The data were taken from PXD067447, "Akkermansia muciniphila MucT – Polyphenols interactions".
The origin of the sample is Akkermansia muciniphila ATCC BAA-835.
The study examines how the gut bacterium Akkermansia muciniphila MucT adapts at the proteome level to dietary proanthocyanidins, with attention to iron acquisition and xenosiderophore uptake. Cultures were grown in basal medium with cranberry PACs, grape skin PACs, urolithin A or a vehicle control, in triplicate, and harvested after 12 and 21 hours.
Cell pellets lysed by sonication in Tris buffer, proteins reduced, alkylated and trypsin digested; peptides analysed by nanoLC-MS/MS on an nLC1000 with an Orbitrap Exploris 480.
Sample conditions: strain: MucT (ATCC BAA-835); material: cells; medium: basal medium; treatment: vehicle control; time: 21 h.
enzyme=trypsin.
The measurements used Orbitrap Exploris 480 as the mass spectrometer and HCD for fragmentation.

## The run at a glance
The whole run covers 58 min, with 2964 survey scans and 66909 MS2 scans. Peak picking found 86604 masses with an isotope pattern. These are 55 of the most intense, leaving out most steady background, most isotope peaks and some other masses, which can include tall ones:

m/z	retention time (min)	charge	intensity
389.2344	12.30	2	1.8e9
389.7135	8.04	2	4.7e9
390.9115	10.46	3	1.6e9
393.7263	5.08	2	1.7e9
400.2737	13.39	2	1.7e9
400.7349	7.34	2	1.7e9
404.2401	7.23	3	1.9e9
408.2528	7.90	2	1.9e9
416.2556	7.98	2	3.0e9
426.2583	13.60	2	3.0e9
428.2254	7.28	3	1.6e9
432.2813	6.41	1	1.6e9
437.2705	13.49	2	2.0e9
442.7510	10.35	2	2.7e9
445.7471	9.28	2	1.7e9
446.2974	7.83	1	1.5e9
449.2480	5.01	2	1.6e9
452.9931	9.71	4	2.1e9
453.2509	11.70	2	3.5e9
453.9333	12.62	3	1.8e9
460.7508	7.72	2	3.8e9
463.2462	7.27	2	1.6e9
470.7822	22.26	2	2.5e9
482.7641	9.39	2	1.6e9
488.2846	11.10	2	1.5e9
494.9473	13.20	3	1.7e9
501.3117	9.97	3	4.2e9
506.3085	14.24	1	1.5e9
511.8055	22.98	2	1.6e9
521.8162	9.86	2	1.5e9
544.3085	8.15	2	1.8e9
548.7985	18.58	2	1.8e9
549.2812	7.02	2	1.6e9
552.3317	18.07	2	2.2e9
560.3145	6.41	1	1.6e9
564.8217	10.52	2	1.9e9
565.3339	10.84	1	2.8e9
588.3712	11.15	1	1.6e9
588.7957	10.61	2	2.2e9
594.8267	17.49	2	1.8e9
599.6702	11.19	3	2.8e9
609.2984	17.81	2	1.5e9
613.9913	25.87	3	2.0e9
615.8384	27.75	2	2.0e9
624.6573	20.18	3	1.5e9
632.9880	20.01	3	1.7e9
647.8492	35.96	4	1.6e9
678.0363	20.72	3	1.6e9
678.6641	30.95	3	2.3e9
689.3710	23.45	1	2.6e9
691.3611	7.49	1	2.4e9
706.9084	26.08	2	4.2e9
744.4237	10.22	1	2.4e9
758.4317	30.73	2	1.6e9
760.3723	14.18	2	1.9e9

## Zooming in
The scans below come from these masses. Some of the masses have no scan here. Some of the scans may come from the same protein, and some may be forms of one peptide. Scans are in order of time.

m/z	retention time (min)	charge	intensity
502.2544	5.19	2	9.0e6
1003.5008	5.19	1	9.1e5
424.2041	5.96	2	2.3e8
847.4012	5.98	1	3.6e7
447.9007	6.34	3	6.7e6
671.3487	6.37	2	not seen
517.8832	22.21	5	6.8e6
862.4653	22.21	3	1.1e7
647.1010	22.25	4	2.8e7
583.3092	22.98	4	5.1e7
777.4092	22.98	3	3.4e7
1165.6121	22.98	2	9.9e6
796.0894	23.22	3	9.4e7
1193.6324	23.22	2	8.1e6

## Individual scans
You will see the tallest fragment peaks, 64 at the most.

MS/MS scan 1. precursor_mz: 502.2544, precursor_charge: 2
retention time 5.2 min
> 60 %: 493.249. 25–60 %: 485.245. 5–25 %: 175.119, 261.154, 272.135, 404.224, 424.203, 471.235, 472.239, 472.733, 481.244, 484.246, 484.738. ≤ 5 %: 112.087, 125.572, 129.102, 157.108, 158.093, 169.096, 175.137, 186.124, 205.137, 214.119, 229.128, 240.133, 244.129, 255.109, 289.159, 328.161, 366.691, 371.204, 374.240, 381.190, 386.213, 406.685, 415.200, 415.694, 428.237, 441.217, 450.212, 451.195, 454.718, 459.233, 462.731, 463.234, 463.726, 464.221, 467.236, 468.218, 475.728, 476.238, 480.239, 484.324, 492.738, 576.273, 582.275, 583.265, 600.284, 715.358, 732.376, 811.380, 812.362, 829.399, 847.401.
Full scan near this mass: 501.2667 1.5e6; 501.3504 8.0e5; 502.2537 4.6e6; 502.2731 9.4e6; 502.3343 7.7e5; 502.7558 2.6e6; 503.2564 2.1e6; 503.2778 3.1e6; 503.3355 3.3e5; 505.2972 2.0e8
What it could be:
1. RDRGDQTR [0.99]
From: Translation initiation factor IF-3 (infC, B2UMJ5)
Fragment assignments: y1 +R at 175.119, y3 +QT at 404.224, y5 +GD at 576.273, y6 +R at 732.376, y6(2+) at 366.691, y7 +D at 847.401, y7(2+) at 424.203, b2 +RD at 272.135, b3 +R at 428.237, b5 +GD at 600.284, b7 +QT at 829.399, b7(2+) at 415.200, y1-H2O at 157.108, y1-NH3 at 158.093, y3-H2O at 386.213, y7-NH3(2+) at 415.694, b2-NH3 at 255.109, b5-H2O at 582.275, b5-NH3 at 583.265, b7-H2O at 811.380, b7-NH3 at 812.362, b7-NH3(2+) at 406.685, precursor-H2O(2+) at 493.249, immonium R-NH3 at 112.087

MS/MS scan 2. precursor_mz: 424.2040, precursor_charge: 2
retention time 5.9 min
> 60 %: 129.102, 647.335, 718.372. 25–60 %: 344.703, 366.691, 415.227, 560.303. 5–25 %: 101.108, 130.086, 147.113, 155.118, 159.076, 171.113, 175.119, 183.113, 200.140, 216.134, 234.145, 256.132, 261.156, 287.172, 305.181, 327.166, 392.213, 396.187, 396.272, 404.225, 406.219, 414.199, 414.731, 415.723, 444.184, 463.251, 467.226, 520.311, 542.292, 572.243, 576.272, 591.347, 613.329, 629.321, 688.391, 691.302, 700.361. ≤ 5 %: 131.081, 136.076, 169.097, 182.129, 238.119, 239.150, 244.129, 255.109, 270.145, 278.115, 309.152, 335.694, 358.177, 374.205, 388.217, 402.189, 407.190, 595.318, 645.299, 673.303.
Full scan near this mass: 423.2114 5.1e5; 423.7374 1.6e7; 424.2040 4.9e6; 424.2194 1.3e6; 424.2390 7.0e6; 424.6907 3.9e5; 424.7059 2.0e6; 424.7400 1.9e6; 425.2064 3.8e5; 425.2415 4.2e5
Relative to scan 1, this peptide measures about 156.10 Da lighter. Shared peaks include scan 1's y1, y3, y5 and y6(2+). Moved by the same mass: scan 1's b5 to 444.184 (b4 here).
What it could be:
1. DRGDQTR [0.90]
From: Translation initiation factor IF-3 (infC, B2UMJ5)
Fragment assignments: y1 +R at 175.119, y3 +QT at 404.225, y5 +GD at 576.272, y6(2+) +R at 366.691, b4 at 444.184, b5 +Q at 572.243, y6-NH3(2+) at 358.177, b2-NH3 at 255.109, b5-NH3(2+) at 278.115
Likely co-fragmented peptide: KASPASASK (2+), giving y1 at 147.113, b2 at 200.140, y2 at 234.145, b3 at 287.172, y3 at 305.181, y4 at 392.213, y5 at 463.251, b6 at 542.292, y6 at 560.303, b7 at 613.329, y7 at 647.335, b8 at 700.361, y8 at 718.372

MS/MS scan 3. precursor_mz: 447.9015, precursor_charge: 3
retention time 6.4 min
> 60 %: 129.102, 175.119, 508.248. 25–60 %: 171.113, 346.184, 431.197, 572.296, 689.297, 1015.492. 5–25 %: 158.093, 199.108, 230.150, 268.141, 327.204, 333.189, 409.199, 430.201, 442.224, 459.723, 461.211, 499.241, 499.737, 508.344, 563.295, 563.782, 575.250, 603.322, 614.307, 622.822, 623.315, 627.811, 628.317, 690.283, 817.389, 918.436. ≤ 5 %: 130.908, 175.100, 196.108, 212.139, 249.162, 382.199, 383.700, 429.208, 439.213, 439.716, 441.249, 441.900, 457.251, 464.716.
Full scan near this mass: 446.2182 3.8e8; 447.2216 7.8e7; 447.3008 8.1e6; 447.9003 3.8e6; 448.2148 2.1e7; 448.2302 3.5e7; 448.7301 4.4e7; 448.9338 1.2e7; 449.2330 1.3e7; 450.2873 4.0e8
What it could be:
1. PTKPTKNNDGNR [0.99]
From: Translation initiation factor IF-3 (infC, B2UMJ5)
Fragment assignments: y1 +R at 175.119, y3 +GN at 346.184, y4 +D at 461.211, y5 +N at 575.250, y6 +N at 689.297, y7 +K at 817.389, y7(2+) at 409.199, y8 +T at 918.436, y8(2+) at 459.723, y9 +P at 1015.492, y9(2+) at 508.248, y10(2+) +K at 572.296, y11(2+) +T at 622.822, b2 +PT at 199.108, b3 +K at 327.204, b8(2+) at 441.249, y1-NH3 at 158.093, y9-H2O(2+) at 499.241, y9-NH3(2+) at 499.737, y10-H2O(2+) at 563.295, y10-NH3(2+) at 563.782, y11-NH3(2+) at 614.307, a2 at 171.113, precursor-H2O(3+) at 441.900, precursor-NH3(3+) at 442.224, TK-H2O internal at 212.139, TK internal at 230.150

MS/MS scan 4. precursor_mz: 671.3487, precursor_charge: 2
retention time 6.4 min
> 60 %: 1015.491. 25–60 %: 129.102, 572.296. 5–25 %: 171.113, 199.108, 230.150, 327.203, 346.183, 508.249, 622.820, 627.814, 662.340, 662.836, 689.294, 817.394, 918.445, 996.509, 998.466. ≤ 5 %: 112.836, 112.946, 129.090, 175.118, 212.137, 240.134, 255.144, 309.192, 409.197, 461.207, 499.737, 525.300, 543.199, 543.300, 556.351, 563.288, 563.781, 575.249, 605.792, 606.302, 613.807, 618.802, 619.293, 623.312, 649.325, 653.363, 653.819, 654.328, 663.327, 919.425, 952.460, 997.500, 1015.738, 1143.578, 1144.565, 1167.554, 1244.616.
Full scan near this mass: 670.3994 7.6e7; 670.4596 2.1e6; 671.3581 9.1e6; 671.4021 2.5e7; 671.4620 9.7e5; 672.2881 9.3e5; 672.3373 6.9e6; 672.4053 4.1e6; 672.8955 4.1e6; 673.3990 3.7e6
The same neutral mass as scan 3, at another charge and at about the same time. Recurring here: scan 3's y6, y7, y7(2+), y8, y9, y9(2+), y10(2+) and y11(2+).
What it could be:
1. PTKPTKNNDGNR [0.99]
From: Translation initiation factor IF-3 (infC, B2UMJ5)
Fragment assignments: y1 +R at 175.118, y3 +GN at 346.183, y4 +D at 461.207, y5 +N at 575.249, y6 +N at 689.294, y7 +K at 817.394, y7(2+) at 409.197, y8 +T at 918.445, y9 +P at 1015.491, y9(2+) at 508.249, y10 +K at 1143.578, y10(2+) at 572.296, y11 +T at 1244.616, y11(2+) at 622.820, b2 +PT at 199.108, b3 +K at 327.203, b5 +PT at 525.300, b9 at 996.509, b11 +GN at 1167.554, y9-NH3 at 998.466, y9-NH3(2+) at 499.737, y10-H2O(2+) at 563.288, y10-NH3(2+) at 563.781, y11-H2O(2+) at 613.807, b3-H2O at 309.192, a2 at 171.113, precursor-H2O(2+) at 662.340, precursor-NH3(2+) at 662.836, TK-H2O internal at 212.137, TK internal at 230.150

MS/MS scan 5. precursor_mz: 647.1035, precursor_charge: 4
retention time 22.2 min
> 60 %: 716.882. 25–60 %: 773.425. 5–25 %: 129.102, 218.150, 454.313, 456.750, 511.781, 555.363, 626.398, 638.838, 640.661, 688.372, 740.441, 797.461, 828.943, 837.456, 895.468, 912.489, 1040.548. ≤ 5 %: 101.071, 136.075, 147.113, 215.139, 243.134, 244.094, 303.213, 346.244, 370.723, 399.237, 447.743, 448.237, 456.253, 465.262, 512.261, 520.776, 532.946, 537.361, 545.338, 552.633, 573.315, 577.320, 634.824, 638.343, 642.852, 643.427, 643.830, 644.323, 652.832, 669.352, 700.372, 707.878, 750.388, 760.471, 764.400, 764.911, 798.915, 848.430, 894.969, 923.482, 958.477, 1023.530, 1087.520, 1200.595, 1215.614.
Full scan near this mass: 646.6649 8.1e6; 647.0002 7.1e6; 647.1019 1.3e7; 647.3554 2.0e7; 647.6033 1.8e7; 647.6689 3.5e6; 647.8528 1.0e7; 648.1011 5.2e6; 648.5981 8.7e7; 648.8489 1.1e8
What it could be:
1. VRVVTANGDQLGVMNTRDALEKAK [0.99]
From: Translation initiation factor IF-3 (infC, B2UMJ5)
Fragment assignments: y1 +K at 147.113, y2 +A at 218.150, y3 +K at 346.244, y10(2+) at 573.315, y11(2+) +M at 638.838, y12(2+) +V at 688.372, y13(2+) +G at 716.882, y14(2+) +L at 773.425, y15(2+) +Q at 837.456, y16(2+) +D at 894.969, y17(2+) +G at 923.482, b4 at 454.313, b5 +T at 555.363, b6 +A at 626.398, b7 +N at 740.441, b7(2+) at 370.723, b8 +G at 797.461, b8(2+) at 399.237, b9 +D at 912.489, b9(2+) at 456.750, b10 +Q at 1040.548, b10(2+) at 520.776, b11(2+) +L at 577.320, y1-H2O at 129.102, y13-H2O(2+) at 707.878, y14-NH3(2+) at 764.911, y15-NH3(2+) at 828.943, b9-NH3 at 895.468, b9-H2O(2+) at 447.743, b9-NH3(2+) at 448.237, b10-NH3 at 1023.530, b10-NH3(2+) at 512.261, LE-CO internal at 215.139, LE internal at 243.134, DQ internal at 244.094, RDAL internal at 456.253, immonium Q at 101.071

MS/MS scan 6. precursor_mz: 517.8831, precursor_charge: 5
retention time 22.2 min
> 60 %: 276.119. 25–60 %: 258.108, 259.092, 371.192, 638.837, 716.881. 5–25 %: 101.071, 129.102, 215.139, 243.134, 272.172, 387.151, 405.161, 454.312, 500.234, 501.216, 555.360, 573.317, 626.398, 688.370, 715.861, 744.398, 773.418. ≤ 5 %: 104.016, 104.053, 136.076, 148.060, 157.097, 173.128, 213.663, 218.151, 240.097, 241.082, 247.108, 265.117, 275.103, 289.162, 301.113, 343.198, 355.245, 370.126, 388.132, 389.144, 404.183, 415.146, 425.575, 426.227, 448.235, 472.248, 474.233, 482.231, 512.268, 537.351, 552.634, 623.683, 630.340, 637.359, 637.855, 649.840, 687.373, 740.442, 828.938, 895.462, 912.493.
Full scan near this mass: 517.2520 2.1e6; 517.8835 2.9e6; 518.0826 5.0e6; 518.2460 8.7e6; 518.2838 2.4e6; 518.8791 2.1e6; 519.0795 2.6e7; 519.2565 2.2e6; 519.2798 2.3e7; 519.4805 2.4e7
The same neutral mass as scan 5, in a different charge state and at about the same time. Recurring here: scan 5's b7, b9, y2, y10(2+), y11(2+), y12(2+), y13(2+) and y14(2+).
What it could be:
1. VRVVTANGDQLGVMNTRDALEKAK [0.99]
From: Translation initiation factor IF-3 (infC, B2UMJ5)
Fragment assignments: y2 +AK at 218.151, y10(2+) at 573.317, y11(2+) +M at 638.837, y11(3+) at 426.227, y12(2+) +V at 688.370, y13(2+) +G at 716.881, y14(2+) +L at 773.418, b3 +VRV at 355.245, b4 +V at 454.312, b5 +T at 555.360, b6 +A at 626.398, b7 +N at 740.442, b9 +GD at 912.493, y1-H2O at 129.102, y15-NH3(2+) at 828.938, b5-H2O at 537.351, b9-NH3 at 895.462, b9-NH3(2+) at 448.235, b10-NH3(2+) at 512.268, GDQ internal at 301.113, immonium Q at 101.071, immonium M at 104.053

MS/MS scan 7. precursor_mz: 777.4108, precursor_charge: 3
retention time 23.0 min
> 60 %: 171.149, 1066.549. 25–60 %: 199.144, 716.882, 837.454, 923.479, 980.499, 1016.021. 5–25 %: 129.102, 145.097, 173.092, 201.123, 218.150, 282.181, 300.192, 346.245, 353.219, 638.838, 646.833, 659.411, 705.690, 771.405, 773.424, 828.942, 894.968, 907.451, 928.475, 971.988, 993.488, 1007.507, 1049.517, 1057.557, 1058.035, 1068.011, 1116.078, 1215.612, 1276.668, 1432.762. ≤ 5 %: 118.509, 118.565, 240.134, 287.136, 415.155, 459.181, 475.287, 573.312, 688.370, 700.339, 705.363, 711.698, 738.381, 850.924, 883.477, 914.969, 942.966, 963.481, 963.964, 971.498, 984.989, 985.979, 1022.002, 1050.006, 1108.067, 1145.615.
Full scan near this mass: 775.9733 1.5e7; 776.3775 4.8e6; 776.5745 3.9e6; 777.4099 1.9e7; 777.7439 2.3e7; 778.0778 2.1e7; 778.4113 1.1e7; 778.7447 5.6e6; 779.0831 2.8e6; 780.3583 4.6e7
Relative to scan 6, this peptide measures about 255.17 Da lighter. The peaks in common include that scan's y2, y10(2+), y11(2+), y12(2+), y13(2+) and y14(2+). Shifted by that mass: that scan's b4 to 199.144 (b2 here), b5 to 300.192 (b3 here).
What it could be:
1. VVTANGDQLGVMNTRDALEKAK [0.99]
From: Translation initiation factor IF-3 (infC, B2UMJ5)
Fragment assignments: y2 +AK at 218.150, y3 +K at 346.245, y4 +E at 475.287, y6 +AL at 659.411, y10(2+) at 573.312, y11 +M at 1276.668, y11(2+) at 638.838, y12(2+) +V at 688.370, y13 +G at 1432.762, y13(2+) at 716.882, y14(2+) +L at 773.424, y15(2+) +Q at 837.454, y16(2+) +D at 894.968, y17(2+) +G at 923.479, y18(2+) +N at 980.499, y19(2+) +A at 1016.021, y20(2+) +T at 1066.549, y21(2+) +V at 1116.078, b2 +VV at 199.144, b3 +T at 300.192, b18(2+) at 928.475, y1-H2O at 129.102, y2-NH3 at 201.123, y15-NH3(2+) at 828.942, y17-NH3(2+) at 914.969, y18-H2O(2+) at 971.498, y18-NH3(2+) at 971.988, y19-NH3(2+) at 1007.507, y20-NH3(2+) at 1058.035, b3-H2O at 282.181, b4-H2O at 353.219, a2 at 171.149, precursor-H2O(3+) at 771.405, TA-CO internal at 145.097, TA internal at 173.092, TAN internal at 287.136, NGDQ internal at 415.155

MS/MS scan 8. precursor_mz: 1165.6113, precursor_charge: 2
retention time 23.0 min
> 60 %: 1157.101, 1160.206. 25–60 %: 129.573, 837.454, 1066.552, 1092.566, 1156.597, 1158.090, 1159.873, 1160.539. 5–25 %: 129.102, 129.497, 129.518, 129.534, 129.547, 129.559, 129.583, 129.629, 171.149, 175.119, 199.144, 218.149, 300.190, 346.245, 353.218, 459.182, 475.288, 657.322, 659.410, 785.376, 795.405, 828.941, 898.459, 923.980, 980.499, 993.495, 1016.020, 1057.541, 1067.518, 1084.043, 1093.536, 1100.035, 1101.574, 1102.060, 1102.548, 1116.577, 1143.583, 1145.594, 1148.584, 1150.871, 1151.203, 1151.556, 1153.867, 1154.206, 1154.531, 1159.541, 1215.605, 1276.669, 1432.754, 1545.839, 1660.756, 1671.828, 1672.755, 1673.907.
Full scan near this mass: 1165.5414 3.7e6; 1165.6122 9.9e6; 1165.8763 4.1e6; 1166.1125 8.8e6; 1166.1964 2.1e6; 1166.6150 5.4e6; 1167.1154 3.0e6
Same neutral mass as scan 7, in a different charge state and at about the same time. Shared peaks include that scan's y4, y6, y11, y13, y15(2+), y18(2+), y19(2+) and y20(2+).
What it could be:
1. VVTANGDQLGVMNTRDALEKAK [0.99]
From: Translation initiation factor IF-3 (infC, B2UMJ5)
Fragment assignments: y2 +AK at 218.149, y3 +K at 346.245, y4 +E at 475.288, y6 +AL at 659.410, y11 at 1276.669, y13 +GV at 1432.754, y14 +L at 1545.839, y15 +Q at 1673.907, y15(2+) at 837.454, y18(2+) +NGD at 980.499, y19(2+) +A at 1016.020, y20(2+) +T at 1066.552, b2 +VV at 199.144, b3 +T at 300.190, b7 at 657.322, b8 +Q at 785.376, b9 +L at 898.459, b16 at 1671.828, b21(2+) at 1092.566, y1-H2O at 129.102, y15-NH3(2+) at 828.941, y20-H2O(2+) at 1057.541, b4-H2O at 353.218, b21-NH3(2+) at 1084.043, a2 at 171.149, precursor-H2O(2+) at 1156.597, precursor-NH3(2+) at 1157.101

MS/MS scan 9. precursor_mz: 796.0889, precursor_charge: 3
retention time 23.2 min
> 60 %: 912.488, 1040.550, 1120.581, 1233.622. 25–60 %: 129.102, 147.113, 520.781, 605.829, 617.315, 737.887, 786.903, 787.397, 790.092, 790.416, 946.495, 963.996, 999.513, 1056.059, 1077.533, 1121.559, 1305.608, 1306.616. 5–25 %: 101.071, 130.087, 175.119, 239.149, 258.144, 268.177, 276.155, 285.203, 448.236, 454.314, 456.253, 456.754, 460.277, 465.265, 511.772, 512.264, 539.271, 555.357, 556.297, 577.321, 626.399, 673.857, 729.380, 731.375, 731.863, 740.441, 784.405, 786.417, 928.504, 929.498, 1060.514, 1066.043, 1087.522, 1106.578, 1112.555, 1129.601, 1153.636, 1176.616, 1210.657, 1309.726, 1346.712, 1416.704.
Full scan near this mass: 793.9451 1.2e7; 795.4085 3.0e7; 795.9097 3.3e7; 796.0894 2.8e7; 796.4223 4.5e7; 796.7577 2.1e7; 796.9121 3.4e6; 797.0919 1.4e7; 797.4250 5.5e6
Against scan 6, this peptide measures about 199.13 Da lighter. Recurring here: scan 6's b4, b5, b6, b7 and b9. Shifted by that mass, divided by the ion's charge: that scan's y11(2+) to 539.271 (y9(2+) here), y13(2+) to 617.315 (y11(2+) here), y14(2+) to 673.857 (y12(2+) here).
What it could be:
1. VRVVTANGDQLGVMNTRDALEK [0.99]
From: Translation initiation factor IF-3 (infC, B2UMJ5)
Fragment assignments: y1 +K at 147.113, y2 +E at 276.155, y4 +AL at 460.277, y8 at 946.495, y9 +M at 1077.533, y9(2+) at 539.271, y10 +V at 1176.616, y11 +G at 1233.622, y11(2+) at 617.315, y12 +L at 1346.712, y12(2+) at 673.857, y13(2+) +Q at 737.887, y20(2+) at 1066.043, b4 at 454.314, b5 +T at 555.357, b6 +A at 626.399, b7 +N at 740.441, b9 +GD at 912.488, b9(2+) at 456.754, b10 +Q at 1040.550, b10(2+) at 520.781, b11 +L at 1153.636, b11(2+) at 577.321, b12 +G at 1210.657, b12(2+) at 605.829, b13 +V at 1309.726, b18(2+) at 963.996, b19(2+) +A at 999.513, b20(2+) +L at 1056.059, b21(2+) +E at 1120.581, y1-H2O at 129.102, y1-NH3 at 130.087, y2-H2O at 258.144, y9-NH3 at 1060.514, y13-NH3(2+) at 729.380, b2-NH3 at 239.149, b9-NH3(2+) at 448.236, b10-H2O(2+) at 511.772, b10-NH3(2+) at 512.264, precursor-H2O(3+) at 790.092, precursor-NH3(3+) at 790.416, RDAL internal at 456.253, immonium Q at 101.071

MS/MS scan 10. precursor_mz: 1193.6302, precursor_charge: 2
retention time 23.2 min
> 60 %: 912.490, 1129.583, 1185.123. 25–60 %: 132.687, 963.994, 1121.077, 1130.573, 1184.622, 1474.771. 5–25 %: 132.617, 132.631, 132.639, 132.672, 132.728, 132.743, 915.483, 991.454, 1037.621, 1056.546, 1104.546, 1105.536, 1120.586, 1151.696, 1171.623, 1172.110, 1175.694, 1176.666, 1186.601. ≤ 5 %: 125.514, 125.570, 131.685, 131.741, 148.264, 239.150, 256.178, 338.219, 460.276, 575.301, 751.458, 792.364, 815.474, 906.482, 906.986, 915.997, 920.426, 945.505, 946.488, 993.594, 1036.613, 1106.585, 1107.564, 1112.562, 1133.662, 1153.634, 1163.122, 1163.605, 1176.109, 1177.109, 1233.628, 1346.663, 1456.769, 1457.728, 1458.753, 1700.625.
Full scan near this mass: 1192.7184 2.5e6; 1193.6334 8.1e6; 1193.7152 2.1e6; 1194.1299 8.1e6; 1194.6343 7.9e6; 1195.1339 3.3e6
The same neutral mass as scan 9, in a different charge state and at about the same time. Shared peaks include scan 9's b9, b11, b18(2+), b21(2+), y4, y8 and y11.
What it could be:
1. VRVVTANGDQLGVMNTRDALEK [0.90]
From: Translation initiation factor IF-3 (infC, B2UMJ5)
Fragment assignments: y4 at 460.276, y5 +D at 575.301, y8 +NTR at 946.488, y11 +GVM at 1233.628, y13 +QL at 1474.771, b2 +VR at 256.178, b9 at 912.490, b11 +QL at 1153.634, b17(2+) at 906.482, b18(2+) +D at 963.994, b21(2+) +ALE at 1120.586, y13-H2O at 1456.769, y13-NH3 at 1457.728, b2-NH3 at 239.150, b3-NH3 at 338.219, precursor-H2O(2+) at 1184.622, precursor-NH3(2+) at 1185.123, b17(2+)+i at 906.986

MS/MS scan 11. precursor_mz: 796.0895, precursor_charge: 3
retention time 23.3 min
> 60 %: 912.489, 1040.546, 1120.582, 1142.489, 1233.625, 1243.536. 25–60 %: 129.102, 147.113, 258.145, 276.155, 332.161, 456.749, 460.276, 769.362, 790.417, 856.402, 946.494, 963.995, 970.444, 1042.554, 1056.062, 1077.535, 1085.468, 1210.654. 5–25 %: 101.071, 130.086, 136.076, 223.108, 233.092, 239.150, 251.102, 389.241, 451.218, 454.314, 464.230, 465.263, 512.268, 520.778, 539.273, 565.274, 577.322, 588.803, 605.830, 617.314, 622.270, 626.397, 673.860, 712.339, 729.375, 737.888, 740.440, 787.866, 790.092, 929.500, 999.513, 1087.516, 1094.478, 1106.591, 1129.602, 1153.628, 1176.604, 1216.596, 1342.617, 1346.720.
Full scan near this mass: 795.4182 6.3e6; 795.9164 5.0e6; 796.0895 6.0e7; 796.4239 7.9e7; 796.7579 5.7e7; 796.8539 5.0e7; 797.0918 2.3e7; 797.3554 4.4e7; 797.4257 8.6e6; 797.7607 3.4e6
Same neutral mass as scan 10, at another charge and at about the same time. Recurring here: scan 10's b9, b11, b18(2+), b21(2+), y4, y8 and y11.
What it could be:
1. VRVVTANGDQLGVMNTRDALEK [0.99]
From: Translation initiation factor IF-3 (infC, B2UMJ5)
Fragment assignments: y1 +K at 147.113, y2 +E at 276.155, y3 +L at 389.241, y4 +A at 460.276, y8 at 946.494, y9 +M at 1077.535, y9(2+) at 539.273, y10 +V at 1176.604, y10(2+) at 588.803, y11 +G at 1233.625, y11(2+) at 617.314, y12 +L at 1346.720, y12(2+) at 673.860, y13(2+) +Q at 737.888, b4 at 454.314, b6 +TA at 626.397, b7 +N at 740.440, b9 +GD at 912.489, b9(2+) at 456.749, b10 +Q at 1040.546, b10(2+) at 520.778, b11 +L at 1153.628, b11(2+) at 577.322, b12 +G at 1210.654, b12(2+) at 605.830, b18(2+) at 963.995, b19(2+) +A at 999.513, b20(2+) +L at 1056.062, b21(2+) +E at 1120.582, y1-H2O at 129.102, y1-NH3 at 130.086, y2-H2O at 258.145, y11-NH3 at 1216.596, y13-NH3(2+) at 729.375, b2-NH3 at 239.150, b10-NH3(2+) at 512.268, precursor-H2O(3+) at 790.092, precursor-NH3(3+) at 790.417, immonium Q at 101.071
Likely co-fragmented peptide: YSVTGDNSGFTGTMR (2+), giving b2 at 251.102, b4 at 451.218, y4 at 464.230, y5 at 565.274, y7 at 769.362, y8 at 856.402, y9 at 970.444, y10 at 1085.468, y11 at 1142.489, y12 at 1243.536

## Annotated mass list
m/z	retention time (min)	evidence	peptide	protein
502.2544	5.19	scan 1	RDRGDQTR	infC
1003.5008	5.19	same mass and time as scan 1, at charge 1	RDRGDQTR	infC
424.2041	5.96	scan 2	DRGDQTR	infC
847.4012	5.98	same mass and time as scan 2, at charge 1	DRGDQTR	infC
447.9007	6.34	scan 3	PTKPTKNNDGNR	infC
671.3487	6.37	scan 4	PTKPTKNNDGNR	infC
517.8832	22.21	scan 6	VRVVTANGDQLGVMNTRDALEKAK	infC
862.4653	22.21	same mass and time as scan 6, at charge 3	VRVVTANGDQLGVMNTRDALEKAK	infC
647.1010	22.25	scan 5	VRVVTANGDQLGVMNTRDALEKAK	infC
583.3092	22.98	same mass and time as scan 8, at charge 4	VVTANGDQLGVMNTRDALEKAK	infC
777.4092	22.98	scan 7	VVTANGDQLGVMNTRDALEKAK	infC
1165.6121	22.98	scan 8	VVTANGDQLGVMNTRDALEKAK	infC
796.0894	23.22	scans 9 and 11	VRVVTANGDQLGVMNTRDALEK	infC
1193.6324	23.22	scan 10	VRVVTANGDQLGVMNTRDALEK	infC

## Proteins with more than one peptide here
- Scans 1, 2, 3, 4, 5, 6, 7, 8, 9, 10 and 11: 6 peptides of Translation initiation factor IF-3 (infC, B2UMJ5). These scans cover residues 2-13, 15-22 and 32-55 of its 212 residues.